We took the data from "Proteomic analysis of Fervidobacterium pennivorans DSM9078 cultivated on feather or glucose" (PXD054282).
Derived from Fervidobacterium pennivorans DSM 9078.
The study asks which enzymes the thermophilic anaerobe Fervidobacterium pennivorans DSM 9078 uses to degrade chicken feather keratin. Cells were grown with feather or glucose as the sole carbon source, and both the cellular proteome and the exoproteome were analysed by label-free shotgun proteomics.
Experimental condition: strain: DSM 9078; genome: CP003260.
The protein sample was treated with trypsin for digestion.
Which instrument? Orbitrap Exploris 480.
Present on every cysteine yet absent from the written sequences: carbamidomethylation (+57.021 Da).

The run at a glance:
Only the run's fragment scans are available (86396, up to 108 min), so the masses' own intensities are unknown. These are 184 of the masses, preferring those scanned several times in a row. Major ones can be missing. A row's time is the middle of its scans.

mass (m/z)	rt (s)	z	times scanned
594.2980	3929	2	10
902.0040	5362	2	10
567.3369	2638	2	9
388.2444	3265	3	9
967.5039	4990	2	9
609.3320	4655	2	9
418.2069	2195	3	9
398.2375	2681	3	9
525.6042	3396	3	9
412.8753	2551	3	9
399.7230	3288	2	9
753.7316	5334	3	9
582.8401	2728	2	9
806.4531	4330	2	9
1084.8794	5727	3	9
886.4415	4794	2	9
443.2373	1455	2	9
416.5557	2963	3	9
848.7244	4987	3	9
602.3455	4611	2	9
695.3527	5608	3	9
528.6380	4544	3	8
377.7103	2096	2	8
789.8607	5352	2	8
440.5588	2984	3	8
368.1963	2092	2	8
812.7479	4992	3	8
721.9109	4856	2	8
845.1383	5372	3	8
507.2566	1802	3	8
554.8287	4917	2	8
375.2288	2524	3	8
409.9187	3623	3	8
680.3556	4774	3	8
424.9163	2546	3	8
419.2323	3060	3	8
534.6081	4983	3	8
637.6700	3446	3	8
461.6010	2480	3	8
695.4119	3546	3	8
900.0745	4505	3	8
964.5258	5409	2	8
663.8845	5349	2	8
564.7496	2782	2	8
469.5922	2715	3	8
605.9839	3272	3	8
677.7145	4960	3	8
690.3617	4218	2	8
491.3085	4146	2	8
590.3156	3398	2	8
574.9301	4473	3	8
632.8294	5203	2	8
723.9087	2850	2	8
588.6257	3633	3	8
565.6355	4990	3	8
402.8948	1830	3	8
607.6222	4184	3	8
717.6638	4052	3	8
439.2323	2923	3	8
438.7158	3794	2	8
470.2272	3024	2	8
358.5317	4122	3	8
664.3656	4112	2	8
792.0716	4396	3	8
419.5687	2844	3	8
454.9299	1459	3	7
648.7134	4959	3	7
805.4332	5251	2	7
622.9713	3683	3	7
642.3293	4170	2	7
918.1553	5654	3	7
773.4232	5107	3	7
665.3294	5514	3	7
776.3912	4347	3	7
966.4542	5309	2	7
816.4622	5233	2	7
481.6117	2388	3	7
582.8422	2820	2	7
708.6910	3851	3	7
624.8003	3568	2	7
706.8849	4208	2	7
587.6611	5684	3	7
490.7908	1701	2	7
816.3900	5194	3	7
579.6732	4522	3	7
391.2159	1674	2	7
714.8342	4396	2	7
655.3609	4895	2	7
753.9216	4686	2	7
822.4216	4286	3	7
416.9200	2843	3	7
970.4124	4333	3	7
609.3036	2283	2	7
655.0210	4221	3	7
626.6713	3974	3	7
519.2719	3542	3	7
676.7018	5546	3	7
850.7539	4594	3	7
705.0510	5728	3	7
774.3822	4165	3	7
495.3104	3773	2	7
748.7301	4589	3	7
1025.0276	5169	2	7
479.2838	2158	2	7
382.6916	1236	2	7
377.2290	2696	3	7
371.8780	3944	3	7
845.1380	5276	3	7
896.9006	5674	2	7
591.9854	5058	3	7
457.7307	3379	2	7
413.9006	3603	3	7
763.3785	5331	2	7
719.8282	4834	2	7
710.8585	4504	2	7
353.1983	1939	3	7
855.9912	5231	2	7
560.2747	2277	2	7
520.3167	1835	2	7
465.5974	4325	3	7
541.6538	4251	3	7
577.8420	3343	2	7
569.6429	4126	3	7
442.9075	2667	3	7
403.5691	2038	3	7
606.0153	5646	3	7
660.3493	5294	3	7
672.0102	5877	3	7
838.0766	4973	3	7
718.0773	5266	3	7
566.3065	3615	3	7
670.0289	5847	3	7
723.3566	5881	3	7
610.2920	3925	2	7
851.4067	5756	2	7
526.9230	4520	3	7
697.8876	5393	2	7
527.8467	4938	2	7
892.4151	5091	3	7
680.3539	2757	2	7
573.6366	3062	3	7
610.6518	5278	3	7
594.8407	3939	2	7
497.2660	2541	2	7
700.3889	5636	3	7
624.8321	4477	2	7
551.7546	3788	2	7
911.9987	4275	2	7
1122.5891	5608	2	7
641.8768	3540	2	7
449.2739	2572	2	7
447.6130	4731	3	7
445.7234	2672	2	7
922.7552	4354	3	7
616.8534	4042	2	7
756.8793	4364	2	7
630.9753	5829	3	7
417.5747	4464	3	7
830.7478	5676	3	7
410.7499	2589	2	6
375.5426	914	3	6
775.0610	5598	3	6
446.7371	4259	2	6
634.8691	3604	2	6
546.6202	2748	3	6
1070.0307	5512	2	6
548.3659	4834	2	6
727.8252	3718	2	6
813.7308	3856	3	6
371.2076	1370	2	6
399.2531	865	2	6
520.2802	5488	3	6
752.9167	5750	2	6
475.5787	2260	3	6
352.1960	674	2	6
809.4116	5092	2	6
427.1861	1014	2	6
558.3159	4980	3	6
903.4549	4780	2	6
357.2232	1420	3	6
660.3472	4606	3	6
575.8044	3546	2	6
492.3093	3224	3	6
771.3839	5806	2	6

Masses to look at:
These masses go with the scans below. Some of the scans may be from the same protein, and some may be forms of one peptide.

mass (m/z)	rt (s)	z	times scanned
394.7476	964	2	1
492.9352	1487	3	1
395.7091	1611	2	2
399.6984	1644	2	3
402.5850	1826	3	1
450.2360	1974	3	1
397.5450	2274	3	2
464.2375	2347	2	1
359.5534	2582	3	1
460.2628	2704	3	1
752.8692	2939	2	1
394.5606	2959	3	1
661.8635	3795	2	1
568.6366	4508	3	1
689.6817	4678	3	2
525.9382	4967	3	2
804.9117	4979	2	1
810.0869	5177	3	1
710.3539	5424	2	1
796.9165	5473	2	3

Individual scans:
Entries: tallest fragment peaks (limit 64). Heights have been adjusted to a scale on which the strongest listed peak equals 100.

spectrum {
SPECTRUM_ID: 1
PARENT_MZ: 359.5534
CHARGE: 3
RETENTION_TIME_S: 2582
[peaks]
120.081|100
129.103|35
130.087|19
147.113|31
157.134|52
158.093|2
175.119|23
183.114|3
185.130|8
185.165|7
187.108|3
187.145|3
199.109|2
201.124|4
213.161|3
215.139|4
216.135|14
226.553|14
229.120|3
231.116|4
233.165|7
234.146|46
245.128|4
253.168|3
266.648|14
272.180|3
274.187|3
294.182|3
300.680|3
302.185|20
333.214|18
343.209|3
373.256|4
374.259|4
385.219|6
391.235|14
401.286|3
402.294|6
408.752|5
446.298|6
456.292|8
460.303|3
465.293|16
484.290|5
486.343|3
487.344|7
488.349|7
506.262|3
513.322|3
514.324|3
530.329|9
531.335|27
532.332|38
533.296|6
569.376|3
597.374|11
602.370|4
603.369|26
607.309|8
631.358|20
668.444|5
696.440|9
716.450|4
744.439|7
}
Proposed sequence: FLRDVLVSK (0.99)
Labelled peaks: imm F at 120.081 | y1-H2O at 129.103 | y1-NH3 at 130.087 | y1 at 147.113 | VL-CO internal at 185.165 | VS internal at 187.108 | VL internal at 213.161 | y4-NH3^2 at 215.139 | y2-H2O at 216.135 | a2 at 233.165 | y2 at 234.146 | b4^2 at 266.648 | y3 at 333.214 | LRD internal at 385.219 | y7^2 at 408.752 | y4 at 446.298 | y8-H2O^2 at 456.292 | y8^2 at 465.293 | LRDV internal at 484.290 | b5 at 631.358 | a6 at 716.450 | b6 at 744.439

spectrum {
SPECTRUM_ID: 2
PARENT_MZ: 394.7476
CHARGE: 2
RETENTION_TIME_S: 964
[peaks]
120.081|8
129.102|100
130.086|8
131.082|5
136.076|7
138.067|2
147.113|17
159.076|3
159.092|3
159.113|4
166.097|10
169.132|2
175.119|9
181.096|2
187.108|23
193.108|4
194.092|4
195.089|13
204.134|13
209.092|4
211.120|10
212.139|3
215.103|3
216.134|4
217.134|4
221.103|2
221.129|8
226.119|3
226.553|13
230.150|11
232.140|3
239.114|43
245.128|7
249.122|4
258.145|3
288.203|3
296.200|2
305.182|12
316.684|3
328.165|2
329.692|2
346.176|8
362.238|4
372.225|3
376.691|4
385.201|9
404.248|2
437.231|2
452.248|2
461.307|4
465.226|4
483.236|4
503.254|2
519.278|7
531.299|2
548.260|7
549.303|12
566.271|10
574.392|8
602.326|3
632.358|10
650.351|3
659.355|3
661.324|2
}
Proposed sequence: DVLVSKK (0.55)
Labelled peaks: y1-H2O at 129.102 | y1-NH3 at 130.086 | y1 at 147.113 | a2 at 187.108 | b2 at 215.103 | y3 at 362.238 | y4 at 461.307 | y5 at 574.392

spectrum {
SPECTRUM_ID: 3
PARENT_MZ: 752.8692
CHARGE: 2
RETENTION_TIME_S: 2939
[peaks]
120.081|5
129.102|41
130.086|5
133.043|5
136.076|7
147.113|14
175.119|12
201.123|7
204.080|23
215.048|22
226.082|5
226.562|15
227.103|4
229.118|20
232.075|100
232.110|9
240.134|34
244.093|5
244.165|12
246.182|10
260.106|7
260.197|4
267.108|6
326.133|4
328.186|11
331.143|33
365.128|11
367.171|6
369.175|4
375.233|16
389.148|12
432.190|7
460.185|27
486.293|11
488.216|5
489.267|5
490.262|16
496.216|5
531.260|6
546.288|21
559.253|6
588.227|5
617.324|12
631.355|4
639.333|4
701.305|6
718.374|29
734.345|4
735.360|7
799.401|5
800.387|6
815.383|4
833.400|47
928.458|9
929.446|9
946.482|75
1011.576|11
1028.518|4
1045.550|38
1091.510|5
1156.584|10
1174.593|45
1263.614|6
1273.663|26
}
Proposed sequence: ACVEVLDTAGNEVK (0.99)
Labelled peaks: y1-H2O at 129.102 | y1-NH3 at 130.086 | imm C(cam) at 133.043 | y1 at 147.113 | VE-CO internal at 201.123 | a2 at 204.080 | NE-H2O internal at 226.082 | VE internal at 229.118 | b2 at 232.075 | CV-CO internal at 232.110 | NE internal at 244.093 | y2 at 246.182 | CV internal at 260.106 | VEV internal at 328.186 | b3 at 331.143 | CVE internal at 389.148 | a4 at 432.190 | b4 at 460.185 | CVEV internal at 488.216 | y4 at 489.267 | a5 at 531.260 | y5 at 546.288 | b5 at 559.253 | y6 at 617.324 | y7 at 718.374 | y8-H2O at 815.383 | y8 at 833.400 | y9 at 946.482 | y10-NH3 at 1028.518 | y10 at 1045.550 | y11-H2O at 1156.584 | y11 at 1174.593 | y12 at 1273.663

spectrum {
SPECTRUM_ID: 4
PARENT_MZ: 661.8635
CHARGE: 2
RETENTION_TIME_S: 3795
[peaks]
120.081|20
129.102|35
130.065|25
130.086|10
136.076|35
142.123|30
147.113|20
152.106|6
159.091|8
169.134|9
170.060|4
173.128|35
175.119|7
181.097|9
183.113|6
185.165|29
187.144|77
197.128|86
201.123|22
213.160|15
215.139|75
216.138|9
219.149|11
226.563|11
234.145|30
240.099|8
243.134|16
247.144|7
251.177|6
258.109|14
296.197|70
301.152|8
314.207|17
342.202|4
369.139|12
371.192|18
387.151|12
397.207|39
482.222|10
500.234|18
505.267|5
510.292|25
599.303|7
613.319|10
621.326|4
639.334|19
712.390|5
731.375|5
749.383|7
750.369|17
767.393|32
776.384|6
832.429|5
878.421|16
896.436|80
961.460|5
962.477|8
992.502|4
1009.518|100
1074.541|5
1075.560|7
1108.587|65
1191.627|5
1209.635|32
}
Proposed sequence: ITVLEQELYSK (0.99)
Labelled peaks: y1-H2O at 129.102 | y1-NH3 at 130.086 | imm Y at 136.076 | y1 at 147.113 | TV-CO internal at 173.128 | TV-H2O internal at 183.113 | VL-CO internal at 185.165 | a2 at 187.144 | b2-H2O at 197.128 | TV internal at 201.123 | VL internal at 213.160 | b2 at 215.139 | y2 at 234.145 | EQ-H2O internal at 240.099 | LE internal at 243.134 | EQ internal at 258.109 | b3-H2O at 296.197 | b3 at 314.207 | VLE internal at 342.202 | EQE-H2O internal at 369.139 | LEQ internal at 371.192 | EQE internal at 387.151 | y3 at 397.207 | LEQE internal at 500.234 | y8^2 at 505.267 | y4 at 510.292 | y5-H2O at 621.326 | y5 at 639.334 | y6-H2O at 749.383 | y6-NH3 at 750.369 | y6 at 767.393 | y7-H2O at 878.421 | y7 at 896.436 | y8-NH3 at 992.502 | y8 at 1009.518 | y9 at 1108.587 | y10-H2O at 1191.627 | y10 at 1209.635

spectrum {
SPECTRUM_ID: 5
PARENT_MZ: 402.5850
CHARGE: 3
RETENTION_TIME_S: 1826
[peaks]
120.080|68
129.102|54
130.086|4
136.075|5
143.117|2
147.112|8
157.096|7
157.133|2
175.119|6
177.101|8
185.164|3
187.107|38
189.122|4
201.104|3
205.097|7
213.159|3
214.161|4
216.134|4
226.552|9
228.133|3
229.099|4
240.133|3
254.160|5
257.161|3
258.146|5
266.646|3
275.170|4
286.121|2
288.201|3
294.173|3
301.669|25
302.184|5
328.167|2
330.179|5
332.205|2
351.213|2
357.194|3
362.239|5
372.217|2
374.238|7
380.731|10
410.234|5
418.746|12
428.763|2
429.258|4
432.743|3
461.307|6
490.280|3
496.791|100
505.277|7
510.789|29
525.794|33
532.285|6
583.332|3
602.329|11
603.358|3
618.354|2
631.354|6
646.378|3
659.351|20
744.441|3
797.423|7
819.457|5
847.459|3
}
Proposed sequence: FLRDVLVSKK with an M+1 precursor (0.60)
Labelled peaks: imm F at 120.080 | y1-H2O at 129.102 | y1-NH3 at 130.086 | y1 at 147.112 | b4^2 at 266.646 | y3 at 362.239 | y4 at 461.307 | b4 at 532.285 | a5 at 603.358 | b5 at 631.354 | b6 at 744.441

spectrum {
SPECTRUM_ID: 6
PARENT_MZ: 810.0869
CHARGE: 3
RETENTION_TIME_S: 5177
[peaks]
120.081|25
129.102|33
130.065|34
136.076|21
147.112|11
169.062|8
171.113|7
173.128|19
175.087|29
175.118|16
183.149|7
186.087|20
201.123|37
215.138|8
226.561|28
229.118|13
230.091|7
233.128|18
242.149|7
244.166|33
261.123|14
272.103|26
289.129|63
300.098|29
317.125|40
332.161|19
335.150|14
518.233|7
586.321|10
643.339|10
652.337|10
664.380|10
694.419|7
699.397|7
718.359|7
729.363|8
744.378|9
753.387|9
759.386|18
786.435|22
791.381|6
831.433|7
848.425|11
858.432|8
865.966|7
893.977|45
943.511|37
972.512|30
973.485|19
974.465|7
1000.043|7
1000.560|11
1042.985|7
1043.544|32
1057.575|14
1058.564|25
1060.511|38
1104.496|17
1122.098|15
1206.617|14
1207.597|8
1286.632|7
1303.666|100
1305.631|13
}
Proposed sequence: GQEDIVGSSLDRIPLPNELYGR (0.90)
Labelled peaks: imm Y at 136.076 | b2-NH3 at 169.062 | y1 at 175.118 | b2 at 186.087 | y10^2 at 586.321 | y11^2 at 664.380 | y7 at 848.425 | y16^2 at 893.977 | y17^2 at 943.511 | y18^2 at 1000.043 | y19^2 at 1057.575 | y9 at 1058.564 | y20^2 at 1122.098

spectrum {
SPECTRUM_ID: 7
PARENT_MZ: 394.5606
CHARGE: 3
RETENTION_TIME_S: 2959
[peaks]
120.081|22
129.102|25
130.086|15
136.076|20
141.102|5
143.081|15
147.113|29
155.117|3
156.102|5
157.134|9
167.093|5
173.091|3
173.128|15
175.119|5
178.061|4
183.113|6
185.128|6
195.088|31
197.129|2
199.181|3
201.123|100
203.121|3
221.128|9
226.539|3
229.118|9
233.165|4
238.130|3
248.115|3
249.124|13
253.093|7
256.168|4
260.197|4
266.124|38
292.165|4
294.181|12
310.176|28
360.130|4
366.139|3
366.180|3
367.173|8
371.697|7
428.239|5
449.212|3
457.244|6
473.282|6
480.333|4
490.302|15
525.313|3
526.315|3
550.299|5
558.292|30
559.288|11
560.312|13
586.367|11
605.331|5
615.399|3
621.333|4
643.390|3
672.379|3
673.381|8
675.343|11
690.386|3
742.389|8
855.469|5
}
Proposed sequence: AAALLHDPVFK (0.99)
Labelled peaks: imm F at 120.081 | y1-H2O at 129.102 | y1-NH3 at 130.086 | b2 at 143.081 | y1 at 147.113 | y3^2 at 197.129 | AAL internal at 256.168 | y2 at 294.181 | LHD internal at 366.180 | y6^2 at 371.697 | y7^2 at 428.239 | HDPV internal at 449.212 | y4 at 490.302 | y5 at 605.331 | y6 at 742.389 | y7 at 855.469

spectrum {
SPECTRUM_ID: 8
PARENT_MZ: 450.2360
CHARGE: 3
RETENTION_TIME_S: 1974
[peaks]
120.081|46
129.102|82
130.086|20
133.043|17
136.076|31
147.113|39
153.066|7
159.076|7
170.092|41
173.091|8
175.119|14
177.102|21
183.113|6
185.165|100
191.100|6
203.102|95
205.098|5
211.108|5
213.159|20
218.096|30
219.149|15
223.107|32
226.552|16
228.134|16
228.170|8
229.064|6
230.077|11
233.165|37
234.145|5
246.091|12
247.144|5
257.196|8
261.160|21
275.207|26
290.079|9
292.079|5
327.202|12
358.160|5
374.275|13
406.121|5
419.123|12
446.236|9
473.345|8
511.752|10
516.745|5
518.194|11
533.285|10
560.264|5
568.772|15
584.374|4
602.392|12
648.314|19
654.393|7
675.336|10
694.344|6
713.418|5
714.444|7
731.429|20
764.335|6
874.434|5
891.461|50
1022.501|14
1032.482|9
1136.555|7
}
Proposed sequence: VINMCEEVVKK (0.99)
Labelled peaks: y1-H2O at 129.102 | y1-NH3 at 130.086 | imm C(cam) at 133.043 | y1 at 147.113 | a2 at 185.165 | b2 at 213.159 | y2-H2O at 257.196 | y2 at 275.207 | b3 at 327.202 | EEV internal at 358.160 | y3 at 374.275 | NMC internal at 406.121 | CEE internal at 419.123 | y7^2 at 446.236 | y4 at 473.345 | y8^2 at 511.752 | CEEV internal at 518.194 | y9-NH3^2 at 560.264 | y9^2 at 568.772 | y5-H2O at 584.374 | y5 at 602.392 | y6-H2O at 713.418 | y6 at 731.429 | y7-NH3 at 874.434 | y7 at 891.461 | y8 at 1022.501 | y9 at 1136.555

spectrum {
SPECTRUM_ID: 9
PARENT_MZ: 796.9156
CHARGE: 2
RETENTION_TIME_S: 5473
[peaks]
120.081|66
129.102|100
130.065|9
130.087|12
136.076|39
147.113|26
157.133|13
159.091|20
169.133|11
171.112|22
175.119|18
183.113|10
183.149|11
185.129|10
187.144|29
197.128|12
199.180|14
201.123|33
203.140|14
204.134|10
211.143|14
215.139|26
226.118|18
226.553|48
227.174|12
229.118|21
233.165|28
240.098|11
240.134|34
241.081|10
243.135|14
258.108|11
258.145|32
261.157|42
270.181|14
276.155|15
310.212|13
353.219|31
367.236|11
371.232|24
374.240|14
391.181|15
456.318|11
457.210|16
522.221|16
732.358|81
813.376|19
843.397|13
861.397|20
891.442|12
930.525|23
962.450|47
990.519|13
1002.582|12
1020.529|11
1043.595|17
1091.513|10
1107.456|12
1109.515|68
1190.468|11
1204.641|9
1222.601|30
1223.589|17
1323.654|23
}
Proposed sequence: LGVTLFTEPLMDEK (0.99)
Labelled peaks: imm F at 120.081 | y1-H2O at 129.102 | y1-NH3 at 130.087 | y1 at 147.113 | b2 at 171.112 | y2-H2O at 258.145 | b3 at 270.181 | y2 at 276.155 | b4-H2O at 353.219 | b4 at 371.232 | y3 at 391.181 | PLMD internal at 457.210 | y4 at 522.221 | y6 at 732.358 | y7-H2O at 843.397 | y7 at 861.397 | y8 at 962.450 | y9-H2O at 1091.513 | y9 at 1109.515 | y10 at 1222.601 | y11 at 1323.654

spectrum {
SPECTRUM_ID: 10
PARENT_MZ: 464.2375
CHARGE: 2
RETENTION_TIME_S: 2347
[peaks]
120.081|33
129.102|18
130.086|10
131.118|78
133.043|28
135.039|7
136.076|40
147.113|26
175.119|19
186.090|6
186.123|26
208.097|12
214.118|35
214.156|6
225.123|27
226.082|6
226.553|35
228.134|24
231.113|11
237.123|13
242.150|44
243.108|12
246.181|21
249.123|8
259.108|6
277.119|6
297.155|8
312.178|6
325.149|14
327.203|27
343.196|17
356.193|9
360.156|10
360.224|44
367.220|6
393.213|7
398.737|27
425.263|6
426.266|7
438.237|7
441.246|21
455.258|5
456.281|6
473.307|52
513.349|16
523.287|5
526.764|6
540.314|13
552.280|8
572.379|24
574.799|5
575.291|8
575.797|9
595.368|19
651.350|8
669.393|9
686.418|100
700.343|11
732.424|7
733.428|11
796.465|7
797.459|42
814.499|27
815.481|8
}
Proposed sequence: INAGSFYR (0.80)
Labelled peaks: imm F at 120.081 | imm Y at 136.076 | y1 at 175.119 | b2 at 228.134 | b4 at 356.193 | y6 at 700.343
Apparently also in the isolation window: IQNVLNVK (2+), giving y1 at 147.113 | b2 at 242.150 | y2 at 246.181 | y3 at 360.224 | b4 at 455.258 | y4 at 473.307 | y5 at 572.379 | y6 at 686.418

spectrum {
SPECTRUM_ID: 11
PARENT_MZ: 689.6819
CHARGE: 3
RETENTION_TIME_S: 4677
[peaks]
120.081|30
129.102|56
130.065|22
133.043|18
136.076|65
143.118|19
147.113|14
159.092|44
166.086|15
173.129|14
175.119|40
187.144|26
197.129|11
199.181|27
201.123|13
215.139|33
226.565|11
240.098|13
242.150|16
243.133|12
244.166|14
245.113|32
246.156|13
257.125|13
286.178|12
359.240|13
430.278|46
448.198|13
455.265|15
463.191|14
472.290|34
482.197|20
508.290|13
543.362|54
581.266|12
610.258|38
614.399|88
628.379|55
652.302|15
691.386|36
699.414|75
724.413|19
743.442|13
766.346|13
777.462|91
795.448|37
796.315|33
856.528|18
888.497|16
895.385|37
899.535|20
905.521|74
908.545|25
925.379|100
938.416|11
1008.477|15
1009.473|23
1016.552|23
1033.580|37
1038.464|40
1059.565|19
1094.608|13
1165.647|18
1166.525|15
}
Proposed sequence: SHENLANELCSIAGVPSIR (0.99)
Labelled peaks: imm C(cam) at 133.043 | y1 at 175.119 | IAG internal at 242.150 | y5^2 at 286.178 | b8^2 at 448.198 | y4-NH3 at 455.265 | y4 at 472.290 | b5 at 581.266 | y6 at 628.379 | b6 at 652.302 | y7 at 699.414 | b7 at 766.346 | b8 at 895.385 | y9 at 899.535 | b9 at 1008.477 | y10 at 1059.565

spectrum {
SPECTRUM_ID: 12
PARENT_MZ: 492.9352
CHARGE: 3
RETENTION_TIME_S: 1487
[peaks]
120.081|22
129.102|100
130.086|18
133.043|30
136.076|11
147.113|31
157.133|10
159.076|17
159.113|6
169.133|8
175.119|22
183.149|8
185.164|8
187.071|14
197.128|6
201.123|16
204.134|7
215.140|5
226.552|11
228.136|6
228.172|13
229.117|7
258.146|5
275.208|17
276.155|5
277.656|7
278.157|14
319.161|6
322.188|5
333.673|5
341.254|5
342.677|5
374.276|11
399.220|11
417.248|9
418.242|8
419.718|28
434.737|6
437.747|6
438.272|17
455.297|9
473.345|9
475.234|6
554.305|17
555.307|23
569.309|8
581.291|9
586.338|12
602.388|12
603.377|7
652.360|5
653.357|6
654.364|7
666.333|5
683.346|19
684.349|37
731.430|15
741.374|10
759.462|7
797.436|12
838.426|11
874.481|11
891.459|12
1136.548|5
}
Against scan 8, the neutral mass is about 128.10 Da heavier. Recurring here: scan 8's y1, y2, y3, y4, y5, y6, y7 and y9. Moved by the same mass: scan 8's b2 to 341.254 (b3 here), b3 to 455.297 (b4 here).
Proposed sequence: KVINMCEEVVKK (0.99)
Labelled peaks: y1-H2O at 129.102 | y1-NH3 at 130.086 | imm C(cam) at 133.043 | y1 at 147.113 | b2 at 228.172 | y2 at 275.208 | b3 at 341.254 | y3 at 374.276 | b4-NH3 at 438.272 | b4 at 455.297 | y4 at 473.345 | b5-NH3 at 569.309 | b5 at 586.338 | y5 at 602.388 | y11-NH3^2 at 666.333 | y6 at 731.430 | y7 at 891.459 | y9 at 1136.548

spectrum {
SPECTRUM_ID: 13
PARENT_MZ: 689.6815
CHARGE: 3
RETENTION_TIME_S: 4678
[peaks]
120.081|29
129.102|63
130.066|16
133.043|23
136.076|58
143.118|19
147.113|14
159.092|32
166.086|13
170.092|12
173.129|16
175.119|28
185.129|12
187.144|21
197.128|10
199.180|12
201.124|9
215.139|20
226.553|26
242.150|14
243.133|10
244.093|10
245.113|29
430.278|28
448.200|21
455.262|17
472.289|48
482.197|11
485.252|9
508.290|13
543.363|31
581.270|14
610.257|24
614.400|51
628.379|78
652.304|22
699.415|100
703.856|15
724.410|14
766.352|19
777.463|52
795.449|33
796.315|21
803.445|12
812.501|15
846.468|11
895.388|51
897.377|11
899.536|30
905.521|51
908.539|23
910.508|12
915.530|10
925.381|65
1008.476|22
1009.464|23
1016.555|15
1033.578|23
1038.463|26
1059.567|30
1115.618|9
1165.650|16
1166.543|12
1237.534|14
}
The same precursor as scan 11 and at about the same time. Shared peaks include scan 11's b8^2, b9, y1, y4, y6, y7, y9 and y10.
Proposed sequence: SHENLANELCSIAGVPSIR (0.99)
Labelled peaks: imm C(cam) at 133.043 | y1 at 175.119 | IAG internal at 242.150 | b8^2 at 448.200 | y4-NH3 at 455.262 | y4 at 472.289 | b5 at 581.270 | y6 at 628.379 | b6 at 652.304 | y7 at 699.415 | b7 at 766.352 | y8 at 812.501 | b8 at 895.388 | y9 at 899.536 | b9 at 1008.476 | y10 at 1059.567 | b11-H2O at 1237.534

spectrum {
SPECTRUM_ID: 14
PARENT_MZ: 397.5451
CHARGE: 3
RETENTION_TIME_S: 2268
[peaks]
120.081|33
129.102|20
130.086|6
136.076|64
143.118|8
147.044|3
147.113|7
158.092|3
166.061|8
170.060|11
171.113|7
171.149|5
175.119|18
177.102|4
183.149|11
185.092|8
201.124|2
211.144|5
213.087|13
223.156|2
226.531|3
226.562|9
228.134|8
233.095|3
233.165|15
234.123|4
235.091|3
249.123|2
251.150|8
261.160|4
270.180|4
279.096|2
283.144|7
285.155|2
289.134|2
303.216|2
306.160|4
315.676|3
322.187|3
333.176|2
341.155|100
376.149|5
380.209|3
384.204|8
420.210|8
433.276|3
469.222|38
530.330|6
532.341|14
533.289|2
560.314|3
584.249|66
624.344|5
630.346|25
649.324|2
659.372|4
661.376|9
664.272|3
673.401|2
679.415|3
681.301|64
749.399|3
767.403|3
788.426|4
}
Proposed sequence: YFIHPISGEK (0.99)
Labelled peaks: imm F at 120.081 | y1-H2O at 129.102 | y1-NH3 at 130.086 | imm Y at 136.076 | y1 at 147.113 | a2 at 283.144 | y6^2 at 315.676 | y3 at 333.176 | y7^2 at 384.204 | y4 at 420.210 | y5 at 533.289 | y6 at 630.346 | y7-H2O at 749.399 | y7 at 767.403

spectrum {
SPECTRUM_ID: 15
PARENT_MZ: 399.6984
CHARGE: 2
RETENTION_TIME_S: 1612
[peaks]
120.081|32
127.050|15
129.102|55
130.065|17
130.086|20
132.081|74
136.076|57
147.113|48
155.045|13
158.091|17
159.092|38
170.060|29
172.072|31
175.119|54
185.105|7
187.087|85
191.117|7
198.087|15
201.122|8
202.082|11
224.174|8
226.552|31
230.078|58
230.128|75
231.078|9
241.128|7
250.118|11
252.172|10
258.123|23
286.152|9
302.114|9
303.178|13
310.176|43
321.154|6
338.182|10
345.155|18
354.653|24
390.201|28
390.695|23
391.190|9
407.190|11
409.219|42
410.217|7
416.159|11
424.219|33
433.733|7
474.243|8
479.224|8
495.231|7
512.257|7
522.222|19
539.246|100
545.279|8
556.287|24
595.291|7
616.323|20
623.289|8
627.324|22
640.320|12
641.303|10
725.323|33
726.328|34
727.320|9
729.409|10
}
Proposed sequence: GNAFAYR (0.99)
Labelled peaks: imm F at 120.081 | imm Y at 136.076 | b2-NH3 at 155.045 | y1-NH3 at 158.091 | b2 at 172.072 | y1 at 175.119 | y2-NH3 at 321.154 | y2 at 338.182 | precursor-H2O^2 at 390.695 | y3 at 409.219 | y4 at 556.287 | y5 at 627.324

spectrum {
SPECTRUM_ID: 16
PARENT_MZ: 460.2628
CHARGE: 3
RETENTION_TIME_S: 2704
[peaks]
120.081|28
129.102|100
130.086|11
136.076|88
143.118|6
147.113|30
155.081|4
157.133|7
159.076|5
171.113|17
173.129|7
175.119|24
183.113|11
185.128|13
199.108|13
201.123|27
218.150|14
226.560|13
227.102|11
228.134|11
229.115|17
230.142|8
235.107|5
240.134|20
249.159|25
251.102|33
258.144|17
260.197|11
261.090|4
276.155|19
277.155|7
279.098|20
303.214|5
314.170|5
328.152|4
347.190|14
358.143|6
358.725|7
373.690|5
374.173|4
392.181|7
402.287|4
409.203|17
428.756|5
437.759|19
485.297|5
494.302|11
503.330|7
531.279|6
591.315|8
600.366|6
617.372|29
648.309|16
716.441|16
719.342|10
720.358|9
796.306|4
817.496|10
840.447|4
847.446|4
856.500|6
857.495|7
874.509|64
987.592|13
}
Proposed sequence: IDYLGTVNTVKR (0.99)
Labelled peaks: imm Y at 136.076 | y1 at 175.119 | a2 at 201.123 | GTV-H2O internal at 240.134 | GTV internal at 258.144 | y2 at 303.214 | y6^2 at 358.725 | b3-H2O at 374.173 | b3 at 392.181 | y8-H2O^2 at 428.756 | y8^2 at 437.759 | y9-H2O^2 at 485.297 | y9^2 at 494.302 | y4 at 503.330 | y5 at 617.372 | y6 at 716.441 | y7 at 817.496 | y8-H2O at 856.500 | y8 at 874.509 | y9 at 987.592

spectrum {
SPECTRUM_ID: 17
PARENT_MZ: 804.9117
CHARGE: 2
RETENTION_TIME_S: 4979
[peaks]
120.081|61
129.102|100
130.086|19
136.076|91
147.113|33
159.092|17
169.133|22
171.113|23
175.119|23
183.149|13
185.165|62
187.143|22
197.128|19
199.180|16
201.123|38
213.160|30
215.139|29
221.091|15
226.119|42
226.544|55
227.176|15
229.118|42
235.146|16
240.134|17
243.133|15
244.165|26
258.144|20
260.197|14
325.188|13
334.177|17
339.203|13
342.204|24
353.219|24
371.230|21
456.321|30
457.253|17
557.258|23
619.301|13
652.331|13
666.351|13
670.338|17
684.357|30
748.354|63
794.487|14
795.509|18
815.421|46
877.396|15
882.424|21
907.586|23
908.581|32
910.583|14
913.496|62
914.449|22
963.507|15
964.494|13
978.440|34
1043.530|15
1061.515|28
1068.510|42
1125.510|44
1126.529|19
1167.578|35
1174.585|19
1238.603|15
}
Compared with scan 9, the neutral mass is about 15.99 Da heavier. Shared peaks include that scan's b2, b4 and y1. Moved by the same mass: that scan's y6 to 748.354, y7 to 877.396, y8 to 978.440, y9 to 1125.510, y10 to 1238.603.
Proposed sequence: LGVTLFTEPLM(ox)DEK (0.99)
Labelled peaks: imm F at 120.081 | y1-H2O at 129.102 | y1-NH3 at 130.086 | y1 at 147.113 | b2 at 171.113 | y2-H2O at 258.144 | b4-H2O at 353.219 | b4 at 371.230 | y6-CH4SO at 684.357 | y6 at 748.354 | y7 at 877.396 | y8-CH4SO at 914.449 | y8 at 978.440 | y9-CH4SO at 1061.515 | y9 at 1125.510 | y10 at 1238.603

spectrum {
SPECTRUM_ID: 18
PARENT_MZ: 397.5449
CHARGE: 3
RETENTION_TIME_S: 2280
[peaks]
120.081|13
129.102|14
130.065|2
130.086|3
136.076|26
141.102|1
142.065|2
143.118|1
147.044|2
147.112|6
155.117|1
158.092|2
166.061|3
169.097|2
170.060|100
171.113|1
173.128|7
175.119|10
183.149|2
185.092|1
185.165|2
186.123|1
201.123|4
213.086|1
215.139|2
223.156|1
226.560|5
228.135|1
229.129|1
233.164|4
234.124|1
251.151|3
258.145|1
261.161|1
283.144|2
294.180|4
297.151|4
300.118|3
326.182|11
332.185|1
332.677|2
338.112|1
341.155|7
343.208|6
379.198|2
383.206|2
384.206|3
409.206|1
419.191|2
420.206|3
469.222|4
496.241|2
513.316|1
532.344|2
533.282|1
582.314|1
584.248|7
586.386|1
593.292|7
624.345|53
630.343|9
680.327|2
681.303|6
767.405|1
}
The same precursor as scan 14 and at about the same time. Recurring here: that scan's y1, y4, y5, y6, y7 and y7^2.
Proposed sequence: YFIHPISGEK (0.99)
Labelled peaks: imm F at 120.081 | y1-H2O at 129.102 | y1-NH3 at 130.086 | imm Y at 136.076 | y1 at 147.112 | y2-H2O at 258.145 | a2 at 283.144 | y7^2 at 384.206 | y4 at 420.206 | y5 at 533.282 | y6 at 630.343 | y7 at 767.405

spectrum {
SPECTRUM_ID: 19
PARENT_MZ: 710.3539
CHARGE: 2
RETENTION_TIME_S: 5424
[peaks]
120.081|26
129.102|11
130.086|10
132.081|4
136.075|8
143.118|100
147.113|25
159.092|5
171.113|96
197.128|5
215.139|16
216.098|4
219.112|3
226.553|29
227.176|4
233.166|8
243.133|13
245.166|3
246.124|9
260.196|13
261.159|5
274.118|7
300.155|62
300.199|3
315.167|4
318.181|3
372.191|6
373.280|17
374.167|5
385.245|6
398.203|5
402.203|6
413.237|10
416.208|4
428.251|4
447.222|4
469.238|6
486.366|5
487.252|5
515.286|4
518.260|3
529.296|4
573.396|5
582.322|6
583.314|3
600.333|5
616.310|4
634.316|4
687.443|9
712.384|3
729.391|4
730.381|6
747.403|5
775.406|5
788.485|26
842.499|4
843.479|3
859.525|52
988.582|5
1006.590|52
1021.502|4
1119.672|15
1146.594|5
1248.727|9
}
Proposed sequence: not identified

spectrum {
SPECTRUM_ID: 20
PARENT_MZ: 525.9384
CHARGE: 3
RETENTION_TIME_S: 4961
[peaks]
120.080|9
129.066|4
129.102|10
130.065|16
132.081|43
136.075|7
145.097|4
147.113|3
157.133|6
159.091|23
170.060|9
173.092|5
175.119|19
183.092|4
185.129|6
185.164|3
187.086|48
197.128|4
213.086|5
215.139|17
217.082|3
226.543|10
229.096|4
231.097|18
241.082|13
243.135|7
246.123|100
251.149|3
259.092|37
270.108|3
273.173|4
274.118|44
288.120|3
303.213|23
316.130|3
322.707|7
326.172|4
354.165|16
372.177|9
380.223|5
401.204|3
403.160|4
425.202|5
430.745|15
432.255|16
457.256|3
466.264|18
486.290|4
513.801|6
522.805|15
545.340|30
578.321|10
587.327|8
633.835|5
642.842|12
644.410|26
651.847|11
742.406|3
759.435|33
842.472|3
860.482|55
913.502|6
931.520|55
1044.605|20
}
Proposed sequence: SWEELATDVLEKR (0.99)
Labelled peaks: AT-CO internal at 145.097 | LA-CO internal at 157.133 | imm W at 159.091 | AT internal at 173.092 | y1 at 175.119 | LA internal at 185.129 | EL-CO internal at 215.139 | TD internal at 217.082 | EE-CO internal at 231.097 | EE-H2O internal at 241.082 | EL internal at 243.135 | a2 at 246.123 | EE internal at 259.092 | ATD-H2O internal at 270.108 | y4^2 at 273.173 | b2 at 274.118 | ATD internal at 288.120 | y2 at 303.213 | WE internal at 316.130 | y5^2 at 322.707 | EEL-H2O internal at 354.165 | EEL internal at 372.177 | y6^2 at 380.223 | LATD internal at 401.204 | b3 at 403.160 | y7^2 at 430.745 | y3 at 432.255 | y8-H2O^2 at 457.256 | y8^2 at 466.264 | y9-H2O^2 at 513.801 | y9^2 at 522.805 | y4 at 545.340 | y10-H2O^2 at 578.321 | y10^2 at 587.327 | y11-H2O^2 at 642.842 | y5 at 644.410 | y11^2 at 651.847 | y6-NH3 at 742.406 | y6 at 759.435 | y7-H2O at 842.472 | y7 at 860.482 | y8-H2O at 913.502 | y8 at 931.520 | y9 at 1044.605

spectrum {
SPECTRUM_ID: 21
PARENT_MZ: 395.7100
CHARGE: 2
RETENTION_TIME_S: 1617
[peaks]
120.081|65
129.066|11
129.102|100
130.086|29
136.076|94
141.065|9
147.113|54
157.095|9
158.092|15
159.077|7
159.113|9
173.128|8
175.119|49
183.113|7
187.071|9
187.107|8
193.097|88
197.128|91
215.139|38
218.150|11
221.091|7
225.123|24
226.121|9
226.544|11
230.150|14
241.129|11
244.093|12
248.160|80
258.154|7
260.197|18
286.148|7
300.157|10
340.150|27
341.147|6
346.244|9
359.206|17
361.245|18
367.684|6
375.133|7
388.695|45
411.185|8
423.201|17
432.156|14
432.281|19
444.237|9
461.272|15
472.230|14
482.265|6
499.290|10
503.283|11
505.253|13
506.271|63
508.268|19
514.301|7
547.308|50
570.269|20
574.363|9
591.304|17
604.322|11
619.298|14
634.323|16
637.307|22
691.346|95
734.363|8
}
Proposed sequence: VGMNELK (0.98)
Labelled peaks: a2 at 129.102 | y1-NH3 at 130.086 | y1 at 147.113 | b2 at 157.095 | y2 at 260.197 | MNE internal at 375.133 | GMNE internal at 432.156 | y4 at 503.283 | y5 at 634.323 | y6 at 691.346

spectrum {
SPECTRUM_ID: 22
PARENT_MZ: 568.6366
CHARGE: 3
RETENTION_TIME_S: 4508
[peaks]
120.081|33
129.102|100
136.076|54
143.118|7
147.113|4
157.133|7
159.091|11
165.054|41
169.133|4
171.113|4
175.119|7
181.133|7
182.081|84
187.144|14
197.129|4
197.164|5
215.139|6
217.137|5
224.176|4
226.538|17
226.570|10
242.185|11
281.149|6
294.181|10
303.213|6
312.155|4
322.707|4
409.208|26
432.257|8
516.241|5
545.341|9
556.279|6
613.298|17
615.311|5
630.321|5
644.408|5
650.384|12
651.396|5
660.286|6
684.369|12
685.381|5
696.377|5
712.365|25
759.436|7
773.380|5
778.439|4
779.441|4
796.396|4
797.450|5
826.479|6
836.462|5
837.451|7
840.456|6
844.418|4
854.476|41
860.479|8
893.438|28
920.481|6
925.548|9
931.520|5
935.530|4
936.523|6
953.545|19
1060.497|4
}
Compared with scan 20, this peptide measures about 128.09 Da heavier. Shared peaks include scan 20's y2, y3, y4, y5, y5^2, y6, y7 and y8.
Proposed sequence: KSWEELATDVLEKR (0.90)
Labelled peaks: imm W at 159.091 | y1 at 175.119 | y2 at 303.213 | y5^2 at 322.707 | y3 at 432.257 | y4 at 545.341 | y5 at 644.408 | y6 at 759.436 | b6 at 773.380 | b7 at 844.418 | y7 at 860.479 | y8 at 931.520 | b9 at 1060.497

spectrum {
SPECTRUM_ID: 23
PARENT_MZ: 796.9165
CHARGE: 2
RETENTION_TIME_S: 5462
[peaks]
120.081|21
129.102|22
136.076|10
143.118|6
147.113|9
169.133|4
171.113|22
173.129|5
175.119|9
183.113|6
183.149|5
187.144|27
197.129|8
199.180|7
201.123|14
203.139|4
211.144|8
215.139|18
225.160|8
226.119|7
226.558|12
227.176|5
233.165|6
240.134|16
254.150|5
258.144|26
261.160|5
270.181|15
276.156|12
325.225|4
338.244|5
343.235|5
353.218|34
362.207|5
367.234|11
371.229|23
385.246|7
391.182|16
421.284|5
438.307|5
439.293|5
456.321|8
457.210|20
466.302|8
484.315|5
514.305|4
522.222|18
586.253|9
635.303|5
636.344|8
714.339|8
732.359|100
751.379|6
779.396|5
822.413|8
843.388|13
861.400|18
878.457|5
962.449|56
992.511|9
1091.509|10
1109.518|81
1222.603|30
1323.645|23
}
Same precursor as scan 9 and at about the same time. Recurring here: scan 9's y3, y4, y6, y7, y8, y9, y10 and y11.
Proposed sequence: LGVTLFTEPLMDEK (0.99)
Labelled peaks: imm F at 120.081 | y1-H2O at 129.102 | a2 at 143.118 | y1 at 147.113 | b2 at 171.113 | VT-CO internal at 173.129 | VT-H2O internal at 183.113 | PL-CO internal at 183.149 | TL-CO internal at 187.144 | TL-H2O internal at 197.129 | VT internal at 201.123 | PL internal at 211.144 | TL internal at 215.139 | LF-CO internal at 233.165 | y2-H2O at 258.144 | LF internal at 261.160 | b3 at 270.181 | y2 at 276.156 | a4 at 343.235 | b4-H2O at 353.218 | TLF internal at 362.207 | b4 at 371.229 | y3 at 391.182 | a5 at 456.321 | PLMD internal at 457.210 | b5-H2O at 466.302 | b5 at 484.315 | y4 at 522.222 | PLMDE internal at 586.253 | y5 at 635.303 | y6 at 732.359 | y7-H2O at 843.388 | y7 at 861.400 | y8 at 962.449 | y9-H2O at 1091.509 | y9 at 1109.518 | y10 at 1222.603 | y11 at 1323.645

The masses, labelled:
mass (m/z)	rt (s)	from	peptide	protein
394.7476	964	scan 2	DVLVSKK (uncertain)	CRISPR-associated protein, Cmr2 family (H9UDL1), if the peptide is right
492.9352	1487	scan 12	KVINMCEEVVKK	CRISPR-associated protein, Cmr2 family (H9UDL1)
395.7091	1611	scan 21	VGMNELK	CRISPR-associated protein, Cmr2 family (H9UDL1)
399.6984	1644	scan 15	GNAFAYR	CRISPR-associated protein, Cmr2 family (H9UDL1)
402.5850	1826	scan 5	FLRDVLVSKK with an M+1 precursor (uncertain)	CRISPR-associated protein, Cmr2 family (H9UDL1), if the peptide is right
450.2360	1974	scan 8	VINMCEEVVKK	CRISPR-associated protein, Cmr2 family (H9UDL1)
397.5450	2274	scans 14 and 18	YFIHPISGEK	CRISPR-associated protein, Cmr2 family (H9UDL1)
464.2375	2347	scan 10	INAGSFYR (uncertain)	CRISPR-associated protein, Cmr2 family (H9UDL1), if the peptide is right
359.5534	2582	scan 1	FLRDVLVSK	CRISPR-associated protein, Cmr2 family (H9UDL1)
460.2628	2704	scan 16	IDYLGTVNTVKR	CRISPR-associated protein, Cmr2 family (H9UDL1)
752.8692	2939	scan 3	ACVEVLDTAGNEVK	CRISPR-associated protein, Cmr2 family (H9UDL1)
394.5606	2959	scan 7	AAALLHDPVFK	CRISPR-associated protein, Cmr2 family (H9UDL1)
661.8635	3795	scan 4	ITVLEQELYSK	CRISPR-associated protein, Cmr2 family (H9UDL1)
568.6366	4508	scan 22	KSWEELATDVLEKR	CRISPR-associated protein, Cmr2 family (H9UDL1)
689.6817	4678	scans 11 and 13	SHENLANELCSIAGVPSIR	CRISPR-associated protein, Cmr2 family (H9UDL1)
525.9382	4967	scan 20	SWEELATDVLEKR	CRISPR-associated protein, Cmr2 family (H9UDL1)
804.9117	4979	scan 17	LGVTLFTEPLM(ox)DEK	CRISPR-associated protein, Cmr2 family (H9UDL1)
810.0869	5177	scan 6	GQEDIVGSSLDRIPLPNELYGR	CRISPR-associated protein, Cmr2 family (H9UDL1)
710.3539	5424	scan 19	unknown	-
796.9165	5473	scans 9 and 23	LGVTLFTEPLMDEK	CRISPR-associated protein, Cmr2 family (H9UDL1)

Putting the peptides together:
- Scans 1, 3, 4, 6, 7, 8, 9, 11, 12, 13, 14, 15, 16, 17, 18, 20, 21, 22 and 23: 15 peptides of CRISPR-associated protein, Cmr2 family (Ferpe_1536, H9UDL1). These scans cover residues 10-20, 26-66, 70-97, 235-241, 246-259, 278-302 and 428-462 of its 830 residues. Scans 2, 5 and 10 may belong here too.